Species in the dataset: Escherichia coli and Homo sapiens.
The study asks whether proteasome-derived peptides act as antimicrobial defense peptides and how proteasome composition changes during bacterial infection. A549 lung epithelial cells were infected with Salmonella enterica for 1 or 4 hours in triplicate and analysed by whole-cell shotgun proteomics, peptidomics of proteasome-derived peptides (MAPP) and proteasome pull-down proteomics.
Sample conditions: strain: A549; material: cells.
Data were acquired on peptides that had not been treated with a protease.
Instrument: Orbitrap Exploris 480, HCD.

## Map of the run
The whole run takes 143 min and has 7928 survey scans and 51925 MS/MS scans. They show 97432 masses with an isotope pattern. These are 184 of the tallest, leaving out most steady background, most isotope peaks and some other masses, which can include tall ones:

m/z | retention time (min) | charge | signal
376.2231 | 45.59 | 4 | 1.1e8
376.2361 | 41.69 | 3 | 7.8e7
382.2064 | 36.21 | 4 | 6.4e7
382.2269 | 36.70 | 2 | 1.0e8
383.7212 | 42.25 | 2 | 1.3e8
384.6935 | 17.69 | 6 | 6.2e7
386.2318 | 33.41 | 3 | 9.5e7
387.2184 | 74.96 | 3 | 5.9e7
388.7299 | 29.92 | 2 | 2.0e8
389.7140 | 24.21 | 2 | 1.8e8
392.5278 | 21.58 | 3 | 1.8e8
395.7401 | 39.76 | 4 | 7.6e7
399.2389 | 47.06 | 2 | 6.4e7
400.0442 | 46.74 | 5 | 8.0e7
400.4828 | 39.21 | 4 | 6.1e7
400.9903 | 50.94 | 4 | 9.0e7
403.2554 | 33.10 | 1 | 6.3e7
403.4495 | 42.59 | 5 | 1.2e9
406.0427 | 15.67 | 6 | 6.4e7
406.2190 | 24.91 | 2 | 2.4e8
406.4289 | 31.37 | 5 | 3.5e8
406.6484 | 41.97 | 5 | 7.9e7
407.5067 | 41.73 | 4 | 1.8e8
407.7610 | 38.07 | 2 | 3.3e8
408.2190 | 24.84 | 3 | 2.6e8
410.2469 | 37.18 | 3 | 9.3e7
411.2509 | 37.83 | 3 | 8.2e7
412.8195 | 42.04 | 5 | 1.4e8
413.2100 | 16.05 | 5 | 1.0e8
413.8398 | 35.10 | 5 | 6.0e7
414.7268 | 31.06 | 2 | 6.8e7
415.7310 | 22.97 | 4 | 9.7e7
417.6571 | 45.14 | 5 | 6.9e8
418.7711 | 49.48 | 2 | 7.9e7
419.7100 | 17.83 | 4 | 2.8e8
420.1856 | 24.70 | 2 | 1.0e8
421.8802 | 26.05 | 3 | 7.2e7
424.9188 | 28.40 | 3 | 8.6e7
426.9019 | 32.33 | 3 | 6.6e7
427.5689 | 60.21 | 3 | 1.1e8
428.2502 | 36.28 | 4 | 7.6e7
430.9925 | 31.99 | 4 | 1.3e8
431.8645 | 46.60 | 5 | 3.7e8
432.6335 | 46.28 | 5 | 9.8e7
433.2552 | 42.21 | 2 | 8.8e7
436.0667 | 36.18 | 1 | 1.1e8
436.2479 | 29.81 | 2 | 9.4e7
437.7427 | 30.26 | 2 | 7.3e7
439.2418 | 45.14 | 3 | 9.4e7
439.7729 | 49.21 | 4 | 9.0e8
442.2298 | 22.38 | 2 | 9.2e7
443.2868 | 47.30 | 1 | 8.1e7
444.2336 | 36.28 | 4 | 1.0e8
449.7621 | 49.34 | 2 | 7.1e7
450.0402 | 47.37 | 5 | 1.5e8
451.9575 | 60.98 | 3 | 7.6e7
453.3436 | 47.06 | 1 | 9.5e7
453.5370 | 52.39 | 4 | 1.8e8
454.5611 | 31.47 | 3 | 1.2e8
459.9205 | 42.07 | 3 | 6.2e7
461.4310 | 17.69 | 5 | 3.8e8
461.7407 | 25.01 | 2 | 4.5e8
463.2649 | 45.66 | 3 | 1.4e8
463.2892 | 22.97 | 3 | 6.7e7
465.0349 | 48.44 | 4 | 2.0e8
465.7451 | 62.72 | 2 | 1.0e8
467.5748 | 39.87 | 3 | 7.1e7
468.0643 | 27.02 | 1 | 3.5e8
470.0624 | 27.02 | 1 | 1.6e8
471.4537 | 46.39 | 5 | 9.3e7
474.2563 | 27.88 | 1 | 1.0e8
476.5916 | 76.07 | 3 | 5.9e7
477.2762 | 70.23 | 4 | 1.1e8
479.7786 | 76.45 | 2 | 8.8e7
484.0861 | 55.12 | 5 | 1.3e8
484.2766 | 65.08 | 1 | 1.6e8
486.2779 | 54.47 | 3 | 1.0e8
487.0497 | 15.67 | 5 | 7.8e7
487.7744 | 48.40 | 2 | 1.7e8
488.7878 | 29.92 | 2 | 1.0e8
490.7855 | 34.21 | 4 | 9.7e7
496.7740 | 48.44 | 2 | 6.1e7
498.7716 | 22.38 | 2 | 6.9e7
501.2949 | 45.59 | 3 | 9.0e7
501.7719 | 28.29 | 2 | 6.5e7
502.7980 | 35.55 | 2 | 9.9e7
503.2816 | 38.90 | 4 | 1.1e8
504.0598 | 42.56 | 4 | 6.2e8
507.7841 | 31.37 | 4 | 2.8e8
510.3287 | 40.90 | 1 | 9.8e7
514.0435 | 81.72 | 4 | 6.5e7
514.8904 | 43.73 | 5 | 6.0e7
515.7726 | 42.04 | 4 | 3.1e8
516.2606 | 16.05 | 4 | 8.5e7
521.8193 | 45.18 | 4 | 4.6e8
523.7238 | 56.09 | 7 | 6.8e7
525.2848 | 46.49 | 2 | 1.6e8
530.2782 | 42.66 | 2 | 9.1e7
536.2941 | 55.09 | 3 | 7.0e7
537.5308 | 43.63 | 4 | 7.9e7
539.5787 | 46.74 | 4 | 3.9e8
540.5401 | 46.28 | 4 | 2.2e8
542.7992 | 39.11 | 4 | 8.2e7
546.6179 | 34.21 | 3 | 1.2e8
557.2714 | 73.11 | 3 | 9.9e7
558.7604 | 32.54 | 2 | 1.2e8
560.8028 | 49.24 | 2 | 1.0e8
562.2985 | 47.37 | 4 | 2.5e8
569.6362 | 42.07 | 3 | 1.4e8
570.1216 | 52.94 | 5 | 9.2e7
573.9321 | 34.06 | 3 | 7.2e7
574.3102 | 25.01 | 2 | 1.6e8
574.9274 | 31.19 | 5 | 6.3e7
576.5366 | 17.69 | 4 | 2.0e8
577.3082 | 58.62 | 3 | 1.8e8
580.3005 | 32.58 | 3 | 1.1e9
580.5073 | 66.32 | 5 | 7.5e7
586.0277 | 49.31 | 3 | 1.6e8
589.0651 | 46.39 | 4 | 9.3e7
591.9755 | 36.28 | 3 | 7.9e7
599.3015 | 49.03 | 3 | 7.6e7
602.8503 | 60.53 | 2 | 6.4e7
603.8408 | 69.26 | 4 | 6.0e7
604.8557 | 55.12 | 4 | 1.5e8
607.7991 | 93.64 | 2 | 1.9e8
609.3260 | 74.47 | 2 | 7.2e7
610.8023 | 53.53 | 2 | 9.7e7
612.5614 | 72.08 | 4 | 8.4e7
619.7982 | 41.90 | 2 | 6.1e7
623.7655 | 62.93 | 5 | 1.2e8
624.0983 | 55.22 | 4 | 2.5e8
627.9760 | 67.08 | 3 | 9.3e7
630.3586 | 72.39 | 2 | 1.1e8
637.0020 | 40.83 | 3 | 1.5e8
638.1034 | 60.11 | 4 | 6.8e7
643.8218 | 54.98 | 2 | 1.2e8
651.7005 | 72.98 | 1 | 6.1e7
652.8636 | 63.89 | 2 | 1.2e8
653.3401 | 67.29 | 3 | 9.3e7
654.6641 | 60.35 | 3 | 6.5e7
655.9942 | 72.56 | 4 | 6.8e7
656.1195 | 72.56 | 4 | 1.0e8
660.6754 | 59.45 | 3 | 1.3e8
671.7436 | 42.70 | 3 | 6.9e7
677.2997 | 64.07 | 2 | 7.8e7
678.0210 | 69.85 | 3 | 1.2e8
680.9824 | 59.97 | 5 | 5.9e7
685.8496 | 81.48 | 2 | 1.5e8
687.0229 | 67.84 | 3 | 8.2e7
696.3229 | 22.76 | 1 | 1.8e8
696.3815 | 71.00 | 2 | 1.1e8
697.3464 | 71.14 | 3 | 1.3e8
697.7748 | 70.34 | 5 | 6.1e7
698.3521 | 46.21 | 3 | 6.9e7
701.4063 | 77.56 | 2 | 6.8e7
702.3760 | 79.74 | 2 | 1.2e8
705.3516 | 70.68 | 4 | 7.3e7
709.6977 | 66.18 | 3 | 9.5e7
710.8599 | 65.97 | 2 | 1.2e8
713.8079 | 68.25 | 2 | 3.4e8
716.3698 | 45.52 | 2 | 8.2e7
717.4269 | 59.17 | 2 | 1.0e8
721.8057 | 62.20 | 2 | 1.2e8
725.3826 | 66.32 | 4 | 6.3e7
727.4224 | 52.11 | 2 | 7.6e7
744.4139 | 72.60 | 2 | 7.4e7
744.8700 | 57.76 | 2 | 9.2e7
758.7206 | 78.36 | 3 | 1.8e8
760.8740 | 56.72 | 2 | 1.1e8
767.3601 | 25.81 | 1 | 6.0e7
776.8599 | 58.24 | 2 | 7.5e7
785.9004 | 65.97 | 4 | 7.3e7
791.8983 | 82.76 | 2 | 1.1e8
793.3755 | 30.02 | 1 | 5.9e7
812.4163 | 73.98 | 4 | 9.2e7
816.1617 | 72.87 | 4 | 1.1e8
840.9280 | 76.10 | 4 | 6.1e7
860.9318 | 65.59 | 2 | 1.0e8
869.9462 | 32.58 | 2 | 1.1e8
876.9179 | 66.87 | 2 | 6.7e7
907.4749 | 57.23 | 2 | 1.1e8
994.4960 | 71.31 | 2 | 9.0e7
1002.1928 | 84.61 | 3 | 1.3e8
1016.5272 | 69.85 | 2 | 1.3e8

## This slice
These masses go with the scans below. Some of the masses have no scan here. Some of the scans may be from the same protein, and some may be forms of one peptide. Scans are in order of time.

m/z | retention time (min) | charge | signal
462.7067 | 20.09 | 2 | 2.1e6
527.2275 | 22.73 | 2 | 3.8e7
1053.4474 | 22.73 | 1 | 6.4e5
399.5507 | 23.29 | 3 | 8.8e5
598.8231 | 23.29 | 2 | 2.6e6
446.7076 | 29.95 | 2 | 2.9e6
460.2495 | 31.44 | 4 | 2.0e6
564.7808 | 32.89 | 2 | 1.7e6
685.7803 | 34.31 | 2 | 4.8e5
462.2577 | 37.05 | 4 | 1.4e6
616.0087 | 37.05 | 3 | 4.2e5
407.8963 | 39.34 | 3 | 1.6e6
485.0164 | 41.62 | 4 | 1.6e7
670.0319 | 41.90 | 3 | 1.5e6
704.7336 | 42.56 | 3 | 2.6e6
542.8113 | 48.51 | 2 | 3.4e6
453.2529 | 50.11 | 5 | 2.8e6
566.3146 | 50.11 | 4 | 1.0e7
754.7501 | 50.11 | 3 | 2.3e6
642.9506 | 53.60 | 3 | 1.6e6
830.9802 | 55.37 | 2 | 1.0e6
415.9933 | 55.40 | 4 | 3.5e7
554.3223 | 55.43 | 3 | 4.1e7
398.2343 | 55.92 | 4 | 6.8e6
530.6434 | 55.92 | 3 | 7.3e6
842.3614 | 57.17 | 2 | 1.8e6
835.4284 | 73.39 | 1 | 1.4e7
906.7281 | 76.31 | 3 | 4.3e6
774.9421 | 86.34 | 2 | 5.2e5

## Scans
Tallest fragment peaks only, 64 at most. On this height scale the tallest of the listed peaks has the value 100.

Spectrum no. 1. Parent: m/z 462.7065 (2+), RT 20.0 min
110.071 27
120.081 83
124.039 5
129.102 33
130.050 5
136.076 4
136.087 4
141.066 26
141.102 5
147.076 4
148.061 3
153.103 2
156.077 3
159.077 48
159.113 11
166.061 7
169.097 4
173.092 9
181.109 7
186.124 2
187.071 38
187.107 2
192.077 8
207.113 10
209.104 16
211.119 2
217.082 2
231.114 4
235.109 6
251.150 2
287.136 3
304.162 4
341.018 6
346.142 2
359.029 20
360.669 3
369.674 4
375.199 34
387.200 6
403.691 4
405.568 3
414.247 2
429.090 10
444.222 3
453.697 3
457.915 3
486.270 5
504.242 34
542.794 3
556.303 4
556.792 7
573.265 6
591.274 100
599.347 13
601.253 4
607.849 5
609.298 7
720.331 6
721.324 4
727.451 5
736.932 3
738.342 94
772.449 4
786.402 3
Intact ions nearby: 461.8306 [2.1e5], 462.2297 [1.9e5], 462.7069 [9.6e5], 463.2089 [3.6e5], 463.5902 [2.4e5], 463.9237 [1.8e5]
Rank 1: GEFSEARE
Probability: 0.99
Not ruled out: none
From: Tubulin alpha-1B chain (TUBA1B, P68363) (or a close relative)
What each peak is: imm F 120.081, y1-H2O 130.050, y1 148.061, a2 159.077, b2 187.071, FS-CO internal 207.113, SE internal 217.082, FS internal 235.109, y2-NH3 287.136, y2 304.162, y6-H2O^2 360.669, y6^2 369.674, y3 375.199, SEAR internal 444.222, p-H2O^2 453.697, y4 504.242, y5-H2O 573.265, y5 591.274, y6-H2O 720.331, y6 738.342

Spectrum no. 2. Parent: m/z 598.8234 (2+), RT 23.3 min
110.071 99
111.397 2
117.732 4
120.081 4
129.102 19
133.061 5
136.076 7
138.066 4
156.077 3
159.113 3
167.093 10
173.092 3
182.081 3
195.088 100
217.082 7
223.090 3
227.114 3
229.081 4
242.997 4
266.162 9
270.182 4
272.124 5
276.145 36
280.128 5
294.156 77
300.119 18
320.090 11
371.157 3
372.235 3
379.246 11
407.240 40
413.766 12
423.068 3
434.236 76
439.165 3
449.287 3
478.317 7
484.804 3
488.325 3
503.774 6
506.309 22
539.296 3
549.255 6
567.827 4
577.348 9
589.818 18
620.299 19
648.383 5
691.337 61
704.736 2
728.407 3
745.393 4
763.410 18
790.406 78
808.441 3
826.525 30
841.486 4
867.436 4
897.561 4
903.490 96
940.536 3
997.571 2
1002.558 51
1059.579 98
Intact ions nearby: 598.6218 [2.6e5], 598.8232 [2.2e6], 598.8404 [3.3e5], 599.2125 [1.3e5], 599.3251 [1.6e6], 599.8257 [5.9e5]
Rank 1: HGVIVAADSRAT
Probability: 0.99
Not ruled out: none
From: Proteasome subunit beta type-5 (PSMB5, P28074)
What each peak is: imm H 110.071, a2 167.093, y2-H2O 173.092, b2 195.088, a3 266.162, GVI internal 270.182, b3-H2O 276.145, b3 294.156, a4 379.246, b4 407.240, y4 434.236, a5 478.317, b10^2 503.774, b5 506.309, b11^2 539.296, b6 577.348, p-H2O^2 589.818, y6 620.299, b7 648.383, y7 691.337, b8-H2O 745.393, b8 763.410, y8 790.406, y9 903.490, y10 1002.558, y11 1059.579

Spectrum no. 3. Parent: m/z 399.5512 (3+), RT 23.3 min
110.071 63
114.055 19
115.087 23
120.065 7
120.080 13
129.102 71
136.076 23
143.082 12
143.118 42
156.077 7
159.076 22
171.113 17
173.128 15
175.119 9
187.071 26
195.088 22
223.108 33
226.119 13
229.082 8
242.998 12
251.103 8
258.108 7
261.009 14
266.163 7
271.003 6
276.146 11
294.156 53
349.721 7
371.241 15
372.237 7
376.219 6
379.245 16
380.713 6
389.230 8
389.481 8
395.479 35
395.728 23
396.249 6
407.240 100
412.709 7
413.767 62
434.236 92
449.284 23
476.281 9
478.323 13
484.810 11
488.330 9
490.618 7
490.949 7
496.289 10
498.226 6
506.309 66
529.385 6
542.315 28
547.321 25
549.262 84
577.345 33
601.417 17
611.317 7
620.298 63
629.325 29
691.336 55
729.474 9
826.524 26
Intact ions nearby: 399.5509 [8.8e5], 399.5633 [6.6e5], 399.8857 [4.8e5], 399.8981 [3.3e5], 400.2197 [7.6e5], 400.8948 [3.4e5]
The same neutral mass as scan 2, at another charge and at about the same time. The peaks in common include that scan's b2, b3, b4, b5, b6, y4, y6 and y7.
Rank 1: HGVIVAADSRAT
Probability: 0.99
Not ruled out: none
From: Proteasome subunit beta type-5 (PSMB5, P28074)
What each peak is: imm H 110.071, AA-CO internal 115.087, y1 120.065, AA internal 143.082, VA-CO internal 143.118, AD-CO internal 159.076, VA internal 171.113, AD internal 187.071, b2 195.088, AAD internal 258.108, a3 266.163, b3-H2O 276.146, b3 294.156, a4 379.245, b4-H2O 389.230, b4 407.240, y4 434.236, b5 506.309, y5 549.262, b6 577.345, y6 620.298, y7 691.336

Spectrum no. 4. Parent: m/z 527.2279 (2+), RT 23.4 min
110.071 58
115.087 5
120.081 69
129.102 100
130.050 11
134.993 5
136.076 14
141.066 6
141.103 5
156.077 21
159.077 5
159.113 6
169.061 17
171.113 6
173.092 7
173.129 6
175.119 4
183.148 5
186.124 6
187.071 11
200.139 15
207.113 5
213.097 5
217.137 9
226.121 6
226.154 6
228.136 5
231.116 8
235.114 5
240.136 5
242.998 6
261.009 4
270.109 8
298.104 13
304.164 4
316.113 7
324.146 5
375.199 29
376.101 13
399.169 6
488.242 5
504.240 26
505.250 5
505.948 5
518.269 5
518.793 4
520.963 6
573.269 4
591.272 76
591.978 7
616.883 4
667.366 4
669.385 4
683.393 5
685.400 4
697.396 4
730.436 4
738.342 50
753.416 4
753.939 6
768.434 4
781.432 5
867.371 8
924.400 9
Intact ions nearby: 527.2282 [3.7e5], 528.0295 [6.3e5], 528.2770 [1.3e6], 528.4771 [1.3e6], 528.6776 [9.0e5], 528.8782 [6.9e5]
Relative to scan 1, this peptide measures about 129.04 Da heavier. Recurring here: scan 1's y2, y3, y4, y5 and y6. Moved by the same mass: scan 1's b2 to 316.113 (b3 here).
Rank 1: EGEFSEARE
Probability: 0.99
Not ruled out: none
From: Tubulin alpha-1B chain (TUBA1B, P68363) (or a close relative)
What each peak is: imm F 120.081, y1-H2O 130.050, a2 159.077, b2-H2O 169.061, b2 187.071, b3-H2O 298.104, y2 304.164, b3 316.113, y3 375.199, y4 504.240, y5-H2O 573.269, y5 591.272, y6 738.342, y7 867.371, y8 924.400

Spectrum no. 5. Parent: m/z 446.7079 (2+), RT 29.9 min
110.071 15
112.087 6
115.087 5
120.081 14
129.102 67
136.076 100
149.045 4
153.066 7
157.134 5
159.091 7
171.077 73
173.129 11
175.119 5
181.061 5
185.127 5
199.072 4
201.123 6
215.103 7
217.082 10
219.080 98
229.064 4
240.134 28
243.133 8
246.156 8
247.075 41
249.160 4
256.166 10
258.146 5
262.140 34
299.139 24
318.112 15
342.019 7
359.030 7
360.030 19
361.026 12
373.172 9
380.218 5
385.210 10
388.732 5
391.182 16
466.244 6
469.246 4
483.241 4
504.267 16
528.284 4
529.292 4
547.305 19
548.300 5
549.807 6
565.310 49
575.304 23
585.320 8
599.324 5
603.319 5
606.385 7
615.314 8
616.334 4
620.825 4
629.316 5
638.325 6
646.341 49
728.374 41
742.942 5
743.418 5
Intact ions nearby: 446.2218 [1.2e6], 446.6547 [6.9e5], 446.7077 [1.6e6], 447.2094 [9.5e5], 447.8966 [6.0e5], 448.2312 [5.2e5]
Rank 1: DMAALEKD
Probability: 0.99
Not ruled out: none
From: Tubulin alpha-1B chain (TUBA1B, P68363) (or a close relative)
What each peak is: a2 219.080, b2-H2O 229.064, b2 247.075, AAL internal 256.166, y2 262.140, b3 318.112, y3-H2O 373.172, AALE internal 385.210, y3 391.182, y4 504.267, y5 575.304, y6-NH3 629.316, y6 646.341

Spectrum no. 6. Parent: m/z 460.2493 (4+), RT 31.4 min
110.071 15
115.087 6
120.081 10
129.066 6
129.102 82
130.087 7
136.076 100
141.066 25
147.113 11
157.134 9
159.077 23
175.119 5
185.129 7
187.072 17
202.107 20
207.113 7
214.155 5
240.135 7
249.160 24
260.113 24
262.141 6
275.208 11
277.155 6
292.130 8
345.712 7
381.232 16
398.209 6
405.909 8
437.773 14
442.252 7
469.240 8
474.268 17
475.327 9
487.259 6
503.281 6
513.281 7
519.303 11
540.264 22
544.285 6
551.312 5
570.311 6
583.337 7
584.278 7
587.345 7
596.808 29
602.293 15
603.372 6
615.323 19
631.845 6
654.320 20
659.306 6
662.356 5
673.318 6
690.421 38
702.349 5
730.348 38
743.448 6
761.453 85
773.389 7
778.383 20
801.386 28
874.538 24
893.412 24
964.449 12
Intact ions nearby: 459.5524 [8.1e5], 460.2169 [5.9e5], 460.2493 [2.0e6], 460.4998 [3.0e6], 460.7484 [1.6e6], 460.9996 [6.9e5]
Rank 1: ADSRATAGAYIASQTVKK
Probability: 0.99
Not ruled out: none
From: Proteasome subunit beta type-5 (PSMB5, P28074)
What each peak is: AG internal 129.066, y1-H2O 129.102, y1-NH3 130.087, imm Y 136.076, y1 147.113, IA-CO internal 157.134, a2 159.077, IA internal 185.129, b2 187.072, YI-CO internal 249.160, y2 275.208, YI internal 277.155, GAY internal 292.130, y6^2 345.712, y7^2 381.232, y8^2 437.773, y4 475.327, y9^2 519.303, y16^3 551.312, y11^2 583.337, b6-H2O 584.278, b6 602.293, b7 673.318, y6 690.421, b8 730.348, y7-H2O 743.448, y7 761.453, b16-H2O^2 773.389, b9 801.386, y8 874.538, b10 964.449

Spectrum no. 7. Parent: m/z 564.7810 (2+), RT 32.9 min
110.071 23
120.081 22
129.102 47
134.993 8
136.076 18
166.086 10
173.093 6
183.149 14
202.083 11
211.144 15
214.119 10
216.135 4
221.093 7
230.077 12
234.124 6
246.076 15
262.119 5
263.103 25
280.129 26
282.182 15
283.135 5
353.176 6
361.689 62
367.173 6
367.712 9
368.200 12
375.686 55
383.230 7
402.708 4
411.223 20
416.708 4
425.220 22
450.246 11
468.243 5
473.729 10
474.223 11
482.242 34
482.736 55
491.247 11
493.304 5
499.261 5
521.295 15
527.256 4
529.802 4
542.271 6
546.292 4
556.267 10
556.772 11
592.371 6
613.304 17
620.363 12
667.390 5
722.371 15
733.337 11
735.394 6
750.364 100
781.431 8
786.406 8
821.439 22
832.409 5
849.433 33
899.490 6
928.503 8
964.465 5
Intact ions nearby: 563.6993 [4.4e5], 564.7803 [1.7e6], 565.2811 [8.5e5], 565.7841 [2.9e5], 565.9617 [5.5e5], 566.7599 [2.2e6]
Rank 1: not identified

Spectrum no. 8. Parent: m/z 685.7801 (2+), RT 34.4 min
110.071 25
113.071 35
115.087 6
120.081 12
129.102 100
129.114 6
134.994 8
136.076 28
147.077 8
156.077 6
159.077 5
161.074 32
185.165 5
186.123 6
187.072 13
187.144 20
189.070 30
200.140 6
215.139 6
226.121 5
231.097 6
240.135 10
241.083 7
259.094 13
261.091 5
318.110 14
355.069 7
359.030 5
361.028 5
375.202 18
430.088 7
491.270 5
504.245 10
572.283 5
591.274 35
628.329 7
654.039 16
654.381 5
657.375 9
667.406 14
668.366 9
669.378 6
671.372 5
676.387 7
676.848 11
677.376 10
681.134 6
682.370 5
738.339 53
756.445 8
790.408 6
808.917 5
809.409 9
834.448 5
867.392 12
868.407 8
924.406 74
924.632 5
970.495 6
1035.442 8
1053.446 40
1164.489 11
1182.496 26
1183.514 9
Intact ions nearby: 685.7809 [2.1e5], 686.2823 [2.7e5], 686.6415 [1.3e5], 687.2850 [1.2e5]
Relative to scan 4, the neutral mass is about 317.10 Da heavier. Shared peaks include that scan's y3, y4, y5, y6 and y8.
Rank 1: GMEEGEFSEARE
Probability: 0.99
Not ruled out: none
From: Tubulin alpha-1B chain (TUBA1B, P68363) (or a close relative)
What each peak is: imm F 120.081, imm R 129.114, EG-CO internal 159.077, a2 161.074, EG internal 187.072, b2 189.070, EE-CO internal 231.097, EE-H2O internal 241.083, EE internal 259.094, ME internal 261.091, b3 318.110, y3 375.202, y4 504.245, y5 591.274, y6 738.339, y7 867.392, y8 924.406, y9-H2O 1035.442, y9 1053.446, y10-H2O 1164.489, y10 1182.496

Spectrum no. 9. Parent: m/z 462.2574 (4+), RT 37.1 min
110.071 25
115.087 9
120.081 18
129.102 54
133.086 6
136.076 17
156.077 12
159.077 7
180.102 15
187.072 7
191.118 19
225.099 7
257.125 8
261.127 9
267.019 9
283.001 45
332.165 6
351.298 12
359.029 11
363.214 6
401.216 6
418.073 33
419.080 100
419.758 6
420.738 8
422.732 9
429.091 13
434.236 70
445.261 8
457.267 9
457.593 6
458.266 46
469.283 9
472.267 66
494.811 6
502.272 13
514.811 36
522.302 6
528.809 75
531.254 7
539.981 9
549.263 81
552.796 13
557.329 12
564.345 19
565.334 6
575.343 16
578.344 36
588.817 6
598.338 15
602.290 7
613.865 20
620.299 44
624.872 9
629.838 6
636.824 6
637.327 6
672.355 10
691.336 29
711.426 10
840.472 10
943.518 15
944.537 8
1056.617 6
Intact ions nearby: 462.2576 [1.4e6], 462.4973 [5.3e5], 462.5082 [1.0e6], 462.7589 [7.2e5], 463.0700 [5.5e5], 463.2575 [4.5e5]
Relative to scan 2, the neutral mass is about 649.37 Da heavier. Shared peaks include that scan's y4, y6 and y7. Shifted by that mass: scan 2's b3 to 943.518 (b8 here), b4 to 1056.617 (b9 here).
Rank 1: AFKFRHGVIVAADSRAT
Probability: 0.90
Not ruled out: none
From: Proteasome subunit beta type-5 (PSMB5, P28074)
What each peak is: imm H 110.071, imm F 120.081, AD-CO internal 159.077, AD internal 187.072, a2 191.118, b7^2 422.732, y4 434.236, b8^2 472.267, b9^2 528.809, y5-H2O 531.254, y5 549.263, b10^2 578.344, y6-H2O 602.290, b11^2 613.865, y6 620.299, y7 691.336, b8 943.518, b9 1056.617
Likely also present: KTLDVDATYEIAKRSH (4+), giving y1 156.077, b5 557.329, y5 598.338, b6 672.355, y6 711.426, y7 840.472

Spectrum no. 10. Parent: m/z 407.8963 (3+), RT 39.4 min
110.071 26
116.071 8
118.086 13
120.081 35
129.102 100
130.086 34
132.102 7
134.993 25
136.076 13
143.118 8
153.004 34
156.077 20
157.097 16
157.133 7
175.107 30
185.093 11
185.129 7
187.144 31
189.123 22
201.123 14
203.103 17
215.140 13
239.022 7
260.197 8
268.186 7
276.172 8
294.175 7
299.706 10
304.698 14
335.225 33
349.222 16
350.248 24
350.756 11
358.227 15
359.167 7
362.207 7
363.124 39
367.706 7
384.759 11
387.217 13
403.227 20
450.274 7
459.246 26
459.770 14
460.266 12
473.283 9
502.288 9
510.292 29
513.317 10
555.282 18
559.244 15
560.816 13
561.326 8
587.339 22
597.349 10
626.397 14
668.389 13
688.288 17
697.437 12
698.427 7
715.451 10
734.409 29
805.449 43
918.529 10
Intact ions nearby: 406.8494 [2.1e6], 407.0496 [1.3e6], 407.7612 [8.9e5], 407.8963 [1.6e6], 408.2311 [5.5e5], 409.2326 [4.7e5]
Rank 1: TTTLAFKFRH
Probability: 0.99
Not ruled out: none
From: Proteasome subunit beta type-5 (PSMB5, P28074)
What each peak is: imm H 110.071, imm F 120.081, y1 156.077, a2 175.107, b2-H2O 185.093, b2 203.103, y4^2 294.175, y5^2 367.706, y6^2 403.227, y3 459.246, y7^2 459.770, y8^2 510.292, y9^2 560.816, y4 587.339, y5 734.409, y6 805.449, y7 918.529

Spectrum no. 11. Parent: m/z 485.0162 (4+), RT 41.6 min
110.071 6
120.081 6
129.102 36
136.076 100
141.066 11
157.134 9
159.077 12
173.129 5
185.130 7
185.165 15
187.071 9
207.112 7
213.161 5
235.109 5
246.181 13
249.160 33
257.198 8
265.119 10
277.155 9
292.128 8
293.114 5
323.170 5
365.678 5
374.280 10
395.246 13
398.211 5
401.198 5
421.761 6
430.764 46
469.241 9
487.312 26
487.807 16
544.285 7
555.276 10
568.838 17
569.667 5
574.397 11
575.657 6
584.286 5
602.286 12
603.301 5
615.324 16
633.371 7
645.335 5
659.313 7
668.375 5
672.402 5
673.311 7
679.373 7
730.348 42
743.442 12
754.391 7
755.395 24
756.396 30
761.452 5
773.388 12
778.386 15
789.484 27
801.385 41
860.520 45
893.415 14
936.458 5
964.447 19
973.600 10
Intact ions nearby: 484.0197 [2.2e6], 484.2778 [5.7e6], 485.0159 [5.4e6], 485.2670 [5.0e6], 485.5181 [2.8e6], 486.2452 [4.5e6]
Compared with scan 6, this peptide measures about 99.07 Da heavier. The peaks in common include scan 6's b2, b6, b8, b9 and b10. Moved by the same mass, divided by the ion's charge: that scan's y1 to 246.181 (y2 here), y2 to 374.280 (y3 here), y4 to 574.397 (y5 here), y6 to 789.484 (y7 here), y6^2 to 395.246 (y7^2 here).
Rank 1: ADSRATAGAYIASQTVKKV
Probability: 0.99
Not ruled out: none
From: Proteasome subunit beta type-5 (PSMB5, P28074)
What each peak is: imm Y 136.076, IA-CO internal 157.134, a2 159.077, IA internal 185.130, b2 187.071, AY-CO internal 207.112, AY internal 235.109, y2 246.181, YI-CO internal 249.160, KK internal 257.198, YI internal 277.155, GAY internal 292.128, b8^2 365.678, y3 374.280, y7^2 395.246, b9^2 401.198, y8-H2O^2 421.761, y8^2 430.764, y10^2 568.838, y5 574.397, b6 602.286, b8 730.348, b16-H2O^2 773.388, y7 789.484, b9 801.385, y8 860.520, a10 936.458, b10 964.447, y9 973.600

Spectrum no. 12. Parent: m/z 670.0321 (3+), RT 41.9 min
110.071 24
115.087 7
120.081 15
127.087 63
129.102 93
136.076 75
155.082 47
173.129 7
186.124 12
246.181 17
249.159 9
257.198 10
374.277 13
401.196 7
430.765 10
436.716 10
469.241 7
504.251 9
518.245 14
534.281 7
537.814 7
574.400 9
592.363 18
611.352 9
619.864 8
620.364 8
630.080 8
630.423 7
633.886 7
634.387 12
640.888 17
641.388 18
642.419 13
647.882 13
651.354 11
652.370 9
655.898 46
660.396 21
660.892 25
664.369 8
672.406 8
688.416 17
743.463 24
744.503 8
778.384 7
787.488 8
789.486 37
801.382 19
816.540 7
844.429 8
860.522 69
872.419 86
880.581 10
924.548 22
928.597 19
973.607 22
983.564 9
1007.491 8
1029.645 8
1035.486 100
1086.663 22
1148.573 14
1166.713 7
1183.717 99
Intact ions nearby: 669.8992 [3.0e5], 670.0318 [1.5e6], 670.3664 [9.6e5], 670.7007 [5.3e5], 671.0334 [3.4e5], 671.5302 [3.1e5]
Relative to scan 11, this peptide measures about 71.04 Da heavier. The peaks in common include scan 11's y2, y3, y5, y7, y8, y8^2 and y9. Moved by the same mass, divided by the ion's charge: scan 11's b8 to 801.382 (b9 here), b8^2 to 401.196 (b9^2 here), b9 to 872.419 (b10 here), b9^2 to 436.716 (b10^2 here), b10 to 1035.486 (b11 here).
Rank 1: AADSRATAGAYIASQTVKKV
Probability: 0.90
Not ruled out: none
From: Proteasome subunit beta type-5 (PSMB5, P28074)
What each peak is: a2 115.087, imm Y 136.076, y2 246.181, y3 374.277, b9^2 401.196, y8^2 430.765, b10^2 436.716, b11^2 518.245, y5 574.400, y7 789.486, b9 801.382, a10 844.429, y8 860.522, b10 872.419, y9 973.607, a11 1007.491, b11 1035.486, b12 1148.573

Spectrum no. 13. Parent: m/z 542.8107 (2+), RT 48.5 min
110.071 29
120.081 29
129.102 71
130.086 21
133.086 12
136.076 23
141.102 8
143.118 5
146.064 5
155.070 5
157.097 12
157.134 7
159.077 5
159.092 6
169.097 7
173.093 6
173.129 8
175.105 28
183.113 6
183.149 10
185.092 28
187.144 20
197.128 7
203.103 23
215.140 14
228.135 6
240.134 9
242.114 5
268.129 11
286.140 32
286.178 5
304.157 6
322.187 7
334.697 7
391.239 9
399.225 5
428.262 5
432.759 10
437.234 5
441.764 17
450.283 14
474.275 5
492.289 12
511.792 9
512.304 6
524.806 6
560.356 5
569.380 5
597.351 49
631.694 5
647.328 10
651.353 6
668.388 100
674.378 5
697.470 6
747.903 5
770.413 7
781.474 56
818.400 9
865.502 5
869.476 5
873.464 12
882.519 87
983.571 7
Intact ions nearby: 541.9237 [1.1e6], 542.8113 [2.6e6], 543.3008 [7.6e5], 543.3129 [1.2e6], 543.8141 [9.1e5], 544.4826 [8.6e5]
Relative to scan 10, the neutral mass is about 137.06 Da lighter. The peaks in common include scan 10's b2. Moved by the same mass, divided by the ion's charge: that scan's y3 to 322.187 (y2 here), y4 to 450.283 (y3 here), y5 to 597.351 (y4 here), y6 to 668.388 (y5 here), y6^2 to 334.697 (y5^2 here).
Rank 1: TTTLAFKFR
Probability: 0.99
Not ruled out: none
From: Proteasome subunit beta type-5 (PSMB5, P28074)
What each peak is: imm F 120.081, a2 175.105, b2-H2O 185.092, TL-CO internal 187.144, TL-H2O internal 197.128, b2 203.103, TL internal 215.140, b3-H2O 286.140, TLA internal 286.178, y2 322.187, y5^2 334.697, y6^2 391.239, b4-H2O 399.225, y7-H2O^2 432.759, y7^2 441.764, y3 450.283, y8^2 492.289, y4 597.351, y5 668.388, y6 781.474, y7 882.519, y8 983.571

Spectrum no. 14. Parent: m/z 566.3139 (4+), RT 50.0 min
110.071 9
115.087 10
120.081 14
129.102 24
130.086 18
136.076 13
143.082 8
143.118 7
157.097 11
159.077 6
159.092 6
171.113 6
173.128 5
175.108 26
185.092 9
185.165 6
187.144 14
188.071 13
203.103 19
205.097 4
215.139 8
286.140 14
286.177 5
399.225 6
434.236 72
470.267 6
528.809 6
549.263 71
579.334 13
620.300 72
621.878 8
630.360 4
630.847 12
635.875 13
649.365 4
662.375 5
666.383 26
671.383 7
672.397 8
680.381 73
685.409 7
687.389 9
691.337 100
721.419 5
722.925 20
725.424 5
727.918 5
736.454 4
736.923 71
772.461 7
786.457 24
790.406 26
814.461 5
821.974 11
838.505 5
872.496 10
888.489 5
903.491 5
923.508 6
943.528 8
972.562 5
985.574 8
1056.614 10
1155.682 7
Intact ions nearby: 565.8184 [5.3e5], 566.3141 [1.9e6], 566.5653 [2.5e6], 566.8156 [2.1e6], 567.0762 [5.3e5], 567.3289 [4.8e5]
Against scan 9, the neutral mass is about 416.23 Da heavier. Shared peaks include scan 9's y4, y5, y6 and y7. Shifted by that mass, divided by the ion's charge: scan 9's b7^2 to 630.847 (b11^2 here), b8^2 to 680.381 (b12^2 here), b9^2 to 736.923 (b13^2 here), b10^2 to 786.457 (b14^2 here), b11^2 to 821.974 (b15^2 here).
Rank 1: TTTLAFKFRHGVIVAADSRAT
Probability: 0.99
Not ruled out: none
From: Proteasome subunit beta type-5 (PSMB5, P28074)
What each peak is: imm H 110.071, AA-CO internal 115.087, imm F 120.081, GV-CO internal 129.102, AA internal 143.082, VA-CO internal 143.118, GV internal 157.097, VA internal 171.113, a2 175.108, b2-H2O 185.092, TL-CO internal 187.144, b2 203.103, TL internal 215.139, b3-H2O 286.140, TLA internal 286.177, b4-H2O 399.225, y4 434.236, y5 549.263, y6 620.300, b11^2 630.847, b12^2 680.381, y19^3 687.389, y7 691.337, b13-H2O^2 727.918, b13^2 736.923, b14^2 786.457, y8 790.406, y15^2 814.461, b15^2 821.974, y9 903.491, y17^2 923.508

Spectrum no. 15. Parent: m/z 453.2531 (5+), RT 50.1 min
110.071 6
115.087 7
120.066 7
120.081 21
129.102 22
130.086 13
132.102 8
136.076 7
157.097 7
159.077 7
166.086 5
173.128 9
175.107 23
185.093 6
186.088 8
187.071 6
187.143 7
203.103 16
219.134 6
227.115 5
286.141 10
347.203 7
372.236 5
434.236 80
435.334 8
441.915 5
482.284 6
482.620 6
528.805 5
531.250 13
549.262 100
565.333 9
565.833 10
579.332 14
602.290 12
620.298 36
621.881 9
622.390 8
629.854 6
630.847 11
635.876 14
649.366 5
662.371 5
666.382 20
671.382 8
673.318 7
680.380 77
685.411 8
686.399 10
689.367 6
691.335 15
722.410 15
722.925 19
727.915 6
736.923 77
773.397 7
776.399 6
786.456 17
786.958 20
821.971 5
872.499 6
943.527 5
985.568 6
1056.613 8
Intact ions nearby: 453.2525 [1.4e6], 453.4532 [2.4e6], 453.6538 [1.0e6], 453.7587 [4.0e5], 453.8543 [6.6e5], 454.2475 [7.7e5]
Same neutral mass as scan 14, at another charge and at about the same time. Recurring here: that scan's b12^2, b13^2, b14^2, b15^2, y4, y5, y6 and y7.
Rank 1: TTTLAFKFRHGVIVAADSRAT
Probability: 0.99
Not ruled out: none
From: Proteasome subunit beta type-5 (PSMB5, P28074)
What each peak is: imm H 110.071, y1 120.066, imm F 120.081, GV-CO internal 129.102, GV internal 157.097, AD-CO internal 159.077, a2 175.107, b2-H2O 185.093, AD internal 187.071, b2 203.103, b3-H2O 286.141, y3 347.203, y4 434.236, y5-H2O 531.250, y5 549.262, y6-H2O 602.290, y6 620.298, b11^2 630.847, b12^2 680.380, y7 691.335, b13-H2O^2 727.915, b13^2 736.923, b14^2 786.456, b14^2 13C 786.958, b15^2 821.971

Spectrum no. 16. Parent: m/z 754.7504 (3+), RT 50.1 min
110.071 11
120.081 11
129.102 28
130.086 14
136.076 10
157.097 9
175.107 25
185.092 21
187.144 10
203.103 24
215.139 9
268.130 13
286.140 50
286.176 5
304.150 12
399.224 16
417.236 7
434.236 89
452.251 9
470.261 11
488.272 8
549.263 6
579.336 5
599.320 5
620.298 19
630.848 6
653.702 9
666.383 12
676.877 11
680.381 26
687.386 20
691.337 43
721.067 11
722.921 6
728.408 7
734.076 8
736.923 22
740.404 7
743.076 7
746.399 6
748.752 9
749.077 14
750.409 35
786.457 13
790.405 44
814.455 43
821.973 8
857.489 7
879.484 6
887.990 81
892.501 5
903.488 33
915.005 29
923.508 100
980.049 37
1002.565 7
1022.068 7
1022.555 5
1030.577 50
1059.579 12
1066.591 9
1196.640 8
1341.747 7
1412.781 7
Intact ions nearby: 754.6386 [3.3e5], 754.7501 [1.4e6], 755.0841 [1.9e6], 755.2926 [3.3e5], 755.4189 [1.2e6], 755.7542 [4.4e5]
The same neutral mass as scan 15, in a different charge state and at about the same time. Shared peaks include scan 15's b12^2, b13^2, b14^2, b15^2, y4, y5, y6 and y7.
Rank 1: TTTLAFKFRHGVIVAADSRAT
Probability: 0.99
Not ruled out: none
From: Proteasome subunit beta type-5 (PSMB5, P28074)
What each peak is: imm H 110.071, imm F 120.081, GV-CO internal 129.102, GV internal 157.097, a2 175.107, b2-H2O 185.092, TL-CO internal 187.144, b2 203.103, TL internal 215.139, b3-H2O 286.140, TLA internal 286.176, b3 304.150, b4-H2O 399.224, b4 417.236, y4 434.236, y9^2 452.251, b5-H2O 470.261, b5 488.272, y5 549.263, y6 620.298, b11^2 630.848, y18^3 653.702, y13^2 676.877, b12^2 680.381, y19^3 687.386, y7 691.337, y20^3 721.067, b13-NH3^2 728.408, b13^2 736.923, p-H2O^3 748.752, p-NH3^3 749.077, y14^2 750.409, b14^2 786.457, y8 790.405, y15^2 814.455, b15^2 821.973, b16^2 857.489, y16-NH3^2 879.484, y16^2 887.990, b8-H2O 892.501, y9 903.488, b17^2 915.005, y17^2 923.508, y18^2 980.049, y10 1002.565, y19-NH3^2 1022.068, y19^2 1030.577, y11 1059.579, y12 1196.640, b12-H2O 1341.747

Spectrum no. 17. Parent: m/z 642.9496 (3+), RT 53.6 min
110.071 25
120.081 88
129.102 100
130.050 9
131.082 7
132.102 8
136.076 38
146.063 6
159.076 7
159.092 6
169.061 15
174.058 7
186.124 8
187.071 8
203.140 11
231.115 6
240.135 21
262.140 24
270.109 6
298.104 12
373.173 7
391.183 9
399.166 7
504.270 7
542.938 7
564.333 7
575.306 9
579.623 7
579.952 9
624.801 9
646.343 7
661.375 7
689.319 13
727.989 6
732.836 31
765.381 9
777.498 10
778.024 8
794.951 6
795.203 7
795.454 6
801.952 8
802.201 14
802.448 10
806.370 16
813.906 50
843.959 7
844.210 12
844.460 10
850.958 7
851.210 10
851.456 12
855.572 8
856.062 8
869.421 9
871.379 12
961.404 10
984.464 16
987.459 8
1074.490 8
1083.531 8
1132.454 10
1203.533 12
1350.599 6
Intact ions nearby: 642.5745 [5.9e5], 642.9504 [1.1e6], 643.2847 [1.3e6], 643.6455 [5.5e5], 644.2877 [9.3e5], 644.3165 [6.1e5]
Against scan 5, this peptide measures about 1034.43 Da heavier. Recurring here: scan 5's y2, y3, y4, y5 and y6.
Rank 1: EGEFSEAREDMAALEKD
Probability: 0.99
Not ruled out: none
From: Tubulin alpha-1B chain (TUBA1B, P68363) (or a close relative)
What each peak is: imm F 120.081, a2 159.076, b2-H2O 169.061, b2 187.071, y2 262.140, b3-H2O 298.104, y3-H2O 373.173, y3 391.183, y4 504.270, y5 575.306, y11^2 624.801, y6 646.343, y12^2 689.319, y13^2 732.836, y14^2 806.370, b10-H2O 1132.454

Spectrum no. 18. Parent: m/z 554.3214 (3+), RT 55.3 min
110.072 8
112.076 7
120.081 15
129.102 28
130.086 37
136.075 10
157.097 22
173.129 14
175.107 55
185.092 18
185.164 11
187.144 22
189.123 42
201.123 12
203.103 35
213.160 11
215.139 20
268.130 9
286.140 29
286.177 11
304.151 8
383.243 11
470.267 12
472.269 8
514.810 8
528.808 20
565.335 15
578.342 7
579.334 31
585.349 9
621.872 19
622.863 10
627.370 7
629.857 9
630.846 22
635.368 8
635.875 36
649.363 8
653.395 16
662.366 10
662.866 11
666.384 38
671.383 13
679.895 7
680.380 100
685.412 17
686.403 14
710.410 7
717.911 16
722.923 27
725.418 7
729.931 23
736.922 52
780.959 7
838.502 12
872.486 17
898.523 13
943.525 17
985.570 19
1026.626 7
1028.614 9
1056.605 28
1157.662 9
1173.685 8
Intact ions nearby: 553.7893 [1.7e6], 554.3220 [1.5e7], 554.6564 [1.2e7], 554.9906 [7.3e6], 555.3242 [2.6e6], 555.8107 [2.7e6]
Against scan 10, this peptide measures about 439.28 Da heavier. The peaks in common include that scan's b2. Shifted by that mass, divided by the ion's charge: that scan's y3 to 898.523 (y8 here), y4 to 1026.626 (y9 here), y5 to 1173.685 (y10 here), y6^2 to 622.863 (y11^2 here), y8^2 to 729.931 (y13^2 here).
Rank 1: TTTLAFKFRHGVIVA
Probability: 0.99
Not ruled out: none
From: Proteasome subunit beta type-5 (PSMB5, P28074)
What each peak is: imm H 110.072, imm F 120.081, GV-CO internal 129.102, GV internal 157.097, a2 175.107, b2-H2O 185.092, VI-CO internal 185.164, TL-CO internal 187.144, y2 189.123, b2 203.103, VI internal 213.160, TL internal 215.139, b3-H2O 286.140, TLA internal 286.177, b3 304.151, b5-H2O 470.267, y11^2 622.863, b11^2 630.846, b12-H2O^2 671.383, b12^2 680.380, y13^2 729.931, b13^2 736.922, y8 898.523, y9 1026.626, y10 1173.685

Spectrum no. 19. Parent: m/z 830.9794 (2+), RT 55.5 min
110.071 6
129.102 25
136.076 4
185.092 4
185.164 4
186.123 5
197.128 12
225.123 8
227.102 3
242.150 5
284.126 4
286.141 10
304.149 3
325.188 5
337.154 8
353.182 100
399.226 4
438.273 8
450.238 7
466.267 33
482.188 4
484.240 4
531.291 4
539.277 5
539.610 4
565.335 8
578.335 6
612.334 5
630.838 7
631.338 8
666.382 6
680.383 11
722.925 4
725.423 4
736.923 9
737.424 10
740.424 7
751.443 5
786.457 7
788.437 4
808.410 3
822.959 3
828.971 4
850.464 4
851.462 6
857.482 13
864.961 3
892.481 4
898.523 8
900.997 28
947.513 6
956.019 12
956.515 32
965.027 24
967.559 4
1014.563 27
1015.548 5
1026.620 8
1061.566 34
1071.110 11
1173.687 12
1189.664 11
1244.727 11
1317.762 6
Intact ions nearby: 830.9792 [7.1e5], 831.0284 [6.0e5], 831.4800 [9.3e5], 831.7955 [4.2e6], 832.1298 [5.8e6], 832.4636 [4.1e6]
The same neutral mass as scan 18, at another charge and at about the same time. Recurring here: scan 18's b3, b11^2, b12^2, b13^2, y8, y9 and y10.
Rank 1: TTTLAFKFRHGVIVA
Probability: 0.99
Not ruled out: none
From: Proteasome subunit beta type-5 (PSMB5, P28074)
What each peak is: imm H 110.071, b2-H2O 185.092, b3-H2O 286.141, b3 304.149, b4-H2O 399.226, b11^2 630.838, b11^2 13C 631.338, b12^2 680.383, b13^2 736.923, b13^2 13C 737.424, b14^2 786.457, b8-H2O 892.481, y8 898.523, y9 1026.620, y10 1173.687, y11 1244.727

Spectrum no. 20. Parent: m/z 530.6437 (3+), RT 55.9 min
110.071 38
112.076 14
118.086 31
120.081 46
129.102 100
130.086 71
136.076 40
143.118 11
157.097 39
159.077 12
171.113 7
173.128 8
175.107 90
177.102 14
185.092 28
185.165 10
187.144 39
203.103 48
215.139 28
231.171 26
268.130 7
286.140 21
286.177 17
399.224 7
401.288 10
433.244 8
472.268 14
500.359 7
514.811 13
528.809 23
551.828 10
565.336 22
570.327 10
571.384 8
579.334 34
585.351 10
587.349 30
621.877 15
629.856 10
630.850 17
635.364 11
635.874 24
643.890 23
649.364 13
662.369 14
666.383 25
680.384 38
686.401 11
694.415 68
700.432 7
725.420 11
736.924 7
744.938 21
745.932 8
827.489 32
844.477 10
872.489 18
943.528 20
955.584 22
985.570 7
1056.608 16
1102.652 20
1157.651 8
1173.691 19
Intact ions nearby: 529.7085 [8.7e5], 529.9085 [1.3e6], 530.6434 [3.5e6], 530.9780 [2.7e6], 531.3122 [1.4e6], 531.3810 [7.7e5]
Relative to scan 18, this peptide measures about 71.03 Da lighter. Shared peaks include that scan's b2, b11^2, b12^2 and b13^2. Moved by the same mass, divided by the ion's charge: that scan's y2 to 118.086 (y1 here), y8 to 827.489 (y7 here), y9 to 955.584 (y8 here), y10 to 1102.652 (y9 here), y11^2 to 587.349 (y10^2 here).
Rank 1: TTTLAFKFRHGVIV
Probability: 0.99
Not ruled out: none
From: Proteasome subunit beta type-5 (PSMB5, P28074)
What each peak is: imm H 110.071, y1 118.086, imm F 120.081, GV-CO internal 129.102, GV internal 157.097, a2 175.107, b2-H2O 185.092, TL-CO internal 187.144, b2 203.103, TL internal 215.139, y2 231.171, b3-H2O 286.140, TLA internal 286.177, b4-H2O 399.224, TLAF internal 433.244, y9^2 551.828, y10^2 587.349, b11^2 630.850, y11^2 643.890, b12^2 680.384, y12^2 694.415, b13^2 736.924, y13^2 744.938, y7 827.489, y8 955.584, y9 1102.652, y10 1173.691

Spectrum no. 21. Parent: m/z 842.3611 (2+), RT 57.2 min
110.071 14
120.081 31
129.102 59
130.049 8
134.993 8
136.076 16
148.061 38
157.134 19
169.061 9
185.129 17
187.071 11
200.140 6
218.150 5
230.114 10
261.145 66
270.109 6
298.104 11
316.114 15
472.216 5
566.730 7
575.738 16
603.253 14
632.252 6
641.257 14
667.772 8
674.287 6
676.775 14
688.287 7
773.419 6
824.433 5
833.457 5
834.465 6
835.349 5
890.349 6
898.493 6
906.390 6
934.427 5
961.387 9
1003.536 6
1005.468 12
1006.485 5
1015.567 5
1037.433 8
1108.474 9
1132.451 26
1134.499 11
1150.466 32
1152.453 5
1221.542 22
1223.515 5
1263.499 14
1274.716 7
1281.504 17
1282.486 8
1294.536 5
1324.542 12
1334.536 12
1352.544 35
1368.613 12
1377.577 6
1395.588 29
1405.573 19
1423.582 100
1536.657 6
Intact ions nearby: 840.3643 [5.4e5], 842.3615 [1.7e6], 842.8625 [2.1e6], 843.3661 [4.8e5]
Compared with scan 17, this peptide measures about 243.12 Da lighter. Recurring here: that scan's b2. Shifted by that mass: scan 17's y3 to 148.061 (y1 here), y4 to 261.145 (y2 here).
Rank 1: EGEFSEAREDMAALE
Probability: 0.99
Not ruled out: none
From: Tubulin alpha-1B chain (TUBA1B, P68363) (or a close relative)
What each peak is: imm F 120.081, y1-H2O 130.049, y1 148.061, AL-CO internal 157.134, b2-H2O 169.061, AL internal 185.129, b2 187.071, y2 261.145, b3-H2O 298.104, b3 316.114, ARED internal 472.216, b10-H2O^2 566.730, b10^2 575.738, b11-H2O^2 632.252, b11^2 641.257, b12-H2O^2 667.772, b12^2 676.775, b8 906.390, y8 934.427, y9 1005.468, b10-H2O 1132.451, b10 1150.466, y11 1221.542, b11-H2O 1263.499, b11 1281.504, a12 1324.542, b12-H2O 1334.536, b12 1352.544, y12 1368.613, a13 1395.588, b13-H2O 1405.573, b13 1423.582, b14 1536.657

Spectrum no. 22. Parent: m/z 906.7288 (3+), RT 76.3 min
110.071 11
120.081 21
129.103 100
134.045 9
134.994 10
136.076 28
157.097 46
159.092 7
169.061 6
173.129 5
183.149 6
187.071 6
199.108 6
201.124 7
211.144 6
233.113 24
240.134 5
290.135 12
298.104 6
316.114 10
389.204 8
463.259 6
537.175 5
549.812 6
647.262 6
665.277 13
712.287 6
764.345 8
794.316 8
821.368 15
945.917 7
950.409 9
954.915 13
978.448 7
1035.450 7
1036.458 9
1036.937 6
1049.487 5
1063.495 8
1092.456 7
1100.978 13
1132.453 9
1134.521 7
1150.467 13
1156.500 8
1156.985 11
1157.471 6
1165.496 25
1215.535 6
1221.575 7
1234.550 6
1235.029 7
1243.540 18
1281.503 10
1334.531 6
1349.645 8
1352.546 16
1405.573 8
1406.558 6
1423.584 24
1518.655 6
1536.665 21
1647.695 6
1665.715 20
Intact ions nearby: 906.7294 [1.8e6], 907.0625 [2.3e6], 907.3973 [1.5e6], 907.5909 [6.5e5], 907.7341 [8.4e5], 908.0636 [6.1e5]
Relative to scan 21, this peptide measures about 1034.46 Da heavier. Shared peaks include scan 21's b2, b3, b10, b11, b12, b13 and b14.
Rank 1: EGEFSEAREDMAALEKDYEEVGVD
Probability: 0.99
Not ruled out: none
From: Tubulin alpha-1B chain (TUBA1B, P68363) (or a close relative)
What each peak is: imm F 120.081, VG-CO internal 129.103, y1 134.045, imm Y 136.076, VG internal 157.097, b2-H2O 169.061, b2 187.071, y2 233.113, y3 290.135, b3-H2O 298.104, b3 316.114, y4 389.204, b13^2 712.287, b17-H2O^2 945.917, b17^2 954.915, b9 1035.450, b18^2 1036.458, b19-NH3^2 1092.456, b19^2 1100.978, b10-H2O 1132.453, b10 1150.467, b20-H2O^2 1156.500, b20-NH3^2 1156.985, b20^2 1165.496, b22-NH3^2 1235.029, b22^2 1243.540, b11 1281.503, b12-H2O 1334.531, b12 1352.546, b13-H2O 1405.573, b13-NH3 1406.558, b13 1423.584, b14-H2O 1518.655, b14 1536.665, b15-H2O 1647.695, b15 1665.715

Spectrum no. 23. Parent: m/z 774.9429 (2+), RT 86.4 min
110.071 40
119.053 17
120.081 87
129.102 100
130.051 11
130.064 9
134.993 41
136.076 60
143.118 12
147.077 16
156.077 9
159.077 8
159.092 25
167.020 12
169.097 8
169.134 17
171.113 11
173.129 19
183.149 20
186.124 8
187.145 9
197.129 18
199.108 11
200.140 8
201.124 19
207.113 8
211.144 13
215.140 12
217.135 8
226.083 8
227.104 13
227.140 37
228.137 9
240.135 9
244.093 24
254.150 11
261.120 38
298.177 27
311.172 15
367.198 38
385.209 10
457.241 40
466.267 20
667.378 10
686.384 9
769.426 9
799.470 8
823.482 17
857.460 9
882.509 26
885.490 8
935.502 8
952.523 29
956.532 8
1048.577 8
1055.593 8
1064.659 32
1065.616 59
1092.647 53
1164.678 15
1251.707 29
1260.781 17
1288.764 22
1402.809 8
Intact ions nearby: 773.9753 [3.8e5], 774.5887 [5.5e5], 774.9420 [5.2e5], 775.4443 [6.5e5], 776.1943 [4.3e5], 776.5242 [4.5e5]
Rank 1: (+42.01)-ALASVLERPLPVNQ
Probability: 0.99
Not ruled out: none
From: Proteasome subunit beta type-5 (PSMB5, P28074)
What each peak is: y1-NH3 130.051, y1 147.077, AS internal 159.077, PV-CO internal 169.134, PL-CO internal 183.149, PV internal 197.129, PL internal 211.144, b2 227.140, y2-NH3 244.093, y2 261.120, b3 298.177, PVN internal 311.172, b4-H2O 367.198, b4 385.209, y4 457.241, b5-H2O 466.267, y6 667.378, y7 823.482, b8 882.509, y8-NH3 935.502, y8 952.523, y9-NH3 1048.577, y9 1065.616, b10 1092.647, y10 1164.678, y11 1251.707, b12 1288.764, b13 1402.809

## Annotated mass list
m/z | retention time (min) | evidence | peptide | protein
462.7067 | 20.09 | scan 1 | GEFSEARE | TUBA1B (or a close relative)
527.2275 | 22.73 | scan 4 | EGEFSEARE | TUBA1B (or a close relative)
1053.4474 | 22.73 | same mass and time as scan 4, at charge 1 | EGEFSEARE | TUBA1B (or a close relative)
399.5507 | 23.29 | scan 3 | HGVIVAADSRAT | PSMB5
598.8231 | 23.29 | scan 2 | HGVIVAADSRAT | PSMB5
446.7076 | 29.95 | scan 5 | DMAALEKD | TUBA1B (or a close relative)
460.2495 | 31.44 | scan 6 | ADSRATAGAYIASQTVKK | PSMB5
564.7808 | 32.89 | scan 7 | unknown | -
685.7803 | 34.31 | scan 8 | GMEEGEFSEARE | TUBA1B (or a close relative)
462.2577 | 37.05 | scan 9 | AFKFRHGVIVAADSRAT | PSMB5
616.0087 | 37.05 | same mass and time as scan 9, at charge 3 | AFKFRHGVIVAADSRAT | PSMB5
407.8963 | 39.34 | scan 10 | TTTLAFKFRH | PSMB5
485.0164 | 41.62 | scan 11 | ADSRATAGAYIASQTVKKV | PSMB5
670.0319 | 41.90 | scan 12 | AADSRATAGAYIASQTVKKV | PSMB5
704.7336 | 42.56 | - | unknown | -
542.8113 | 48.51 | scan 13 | TTTLAFKFR | PSMB5
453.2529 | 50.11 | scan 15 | TTTLAFKFRHGVIVAADSRAT | PSMB5
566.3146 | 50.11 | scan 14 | TTTLAFKFRHGVIVAADSRAT | PSMB5
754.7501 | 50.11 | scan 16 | TTTLAFKFRHGVIVAADSRAT | PSMB5
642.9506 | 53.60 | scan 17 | EGEFSEAREDMAALEKD | TUBA1B (or a close relative)
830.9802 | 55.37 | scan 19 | TTTLAFKFRHGVIVA | PSMB5
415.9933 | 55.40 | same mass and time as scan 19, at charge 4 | TTTLAFKFRHGVIVA | PSMB5
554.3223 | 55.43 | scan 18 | TTTLAFKFRHGVIVA | PSMB5
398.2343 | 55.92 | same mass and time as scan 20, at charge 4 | TTTLAFKFRHGVIV | PSMB5
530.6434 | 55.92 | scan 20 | TTTLAFKFRHGVIV | PSMB5
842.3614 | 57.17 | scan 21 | EGEFSEAREDMAALE | TUBA1B (or a close relative)
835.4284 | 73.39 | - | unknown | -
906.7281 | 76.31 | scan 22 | EGEFSEAREDMAALEKDYEEVGVD | TUBA1B (or a close relative)
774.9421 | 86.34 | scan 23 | (+42.01)-ALASVLERPLPVNQ | PSMB5

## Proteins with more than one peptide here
- Scans 1, 4, 5, 8, 17, 21 and 22: 7 peptides of Tubulin alpha-1B chain (TUBA1B, P68363). These scans cover residues 412-438 of its 451 residues. Each could also come from a close relative.
- Scans 2, 3, 6, 9, 10, 11, 12, 13, 14, 15, 16, 18, 19, 20 and 23: 11 peptides of Proteasome subunit beta type-5 (PSMB5, P28074). These scans cover residues 2-15 and 60-93 of its 263 residues.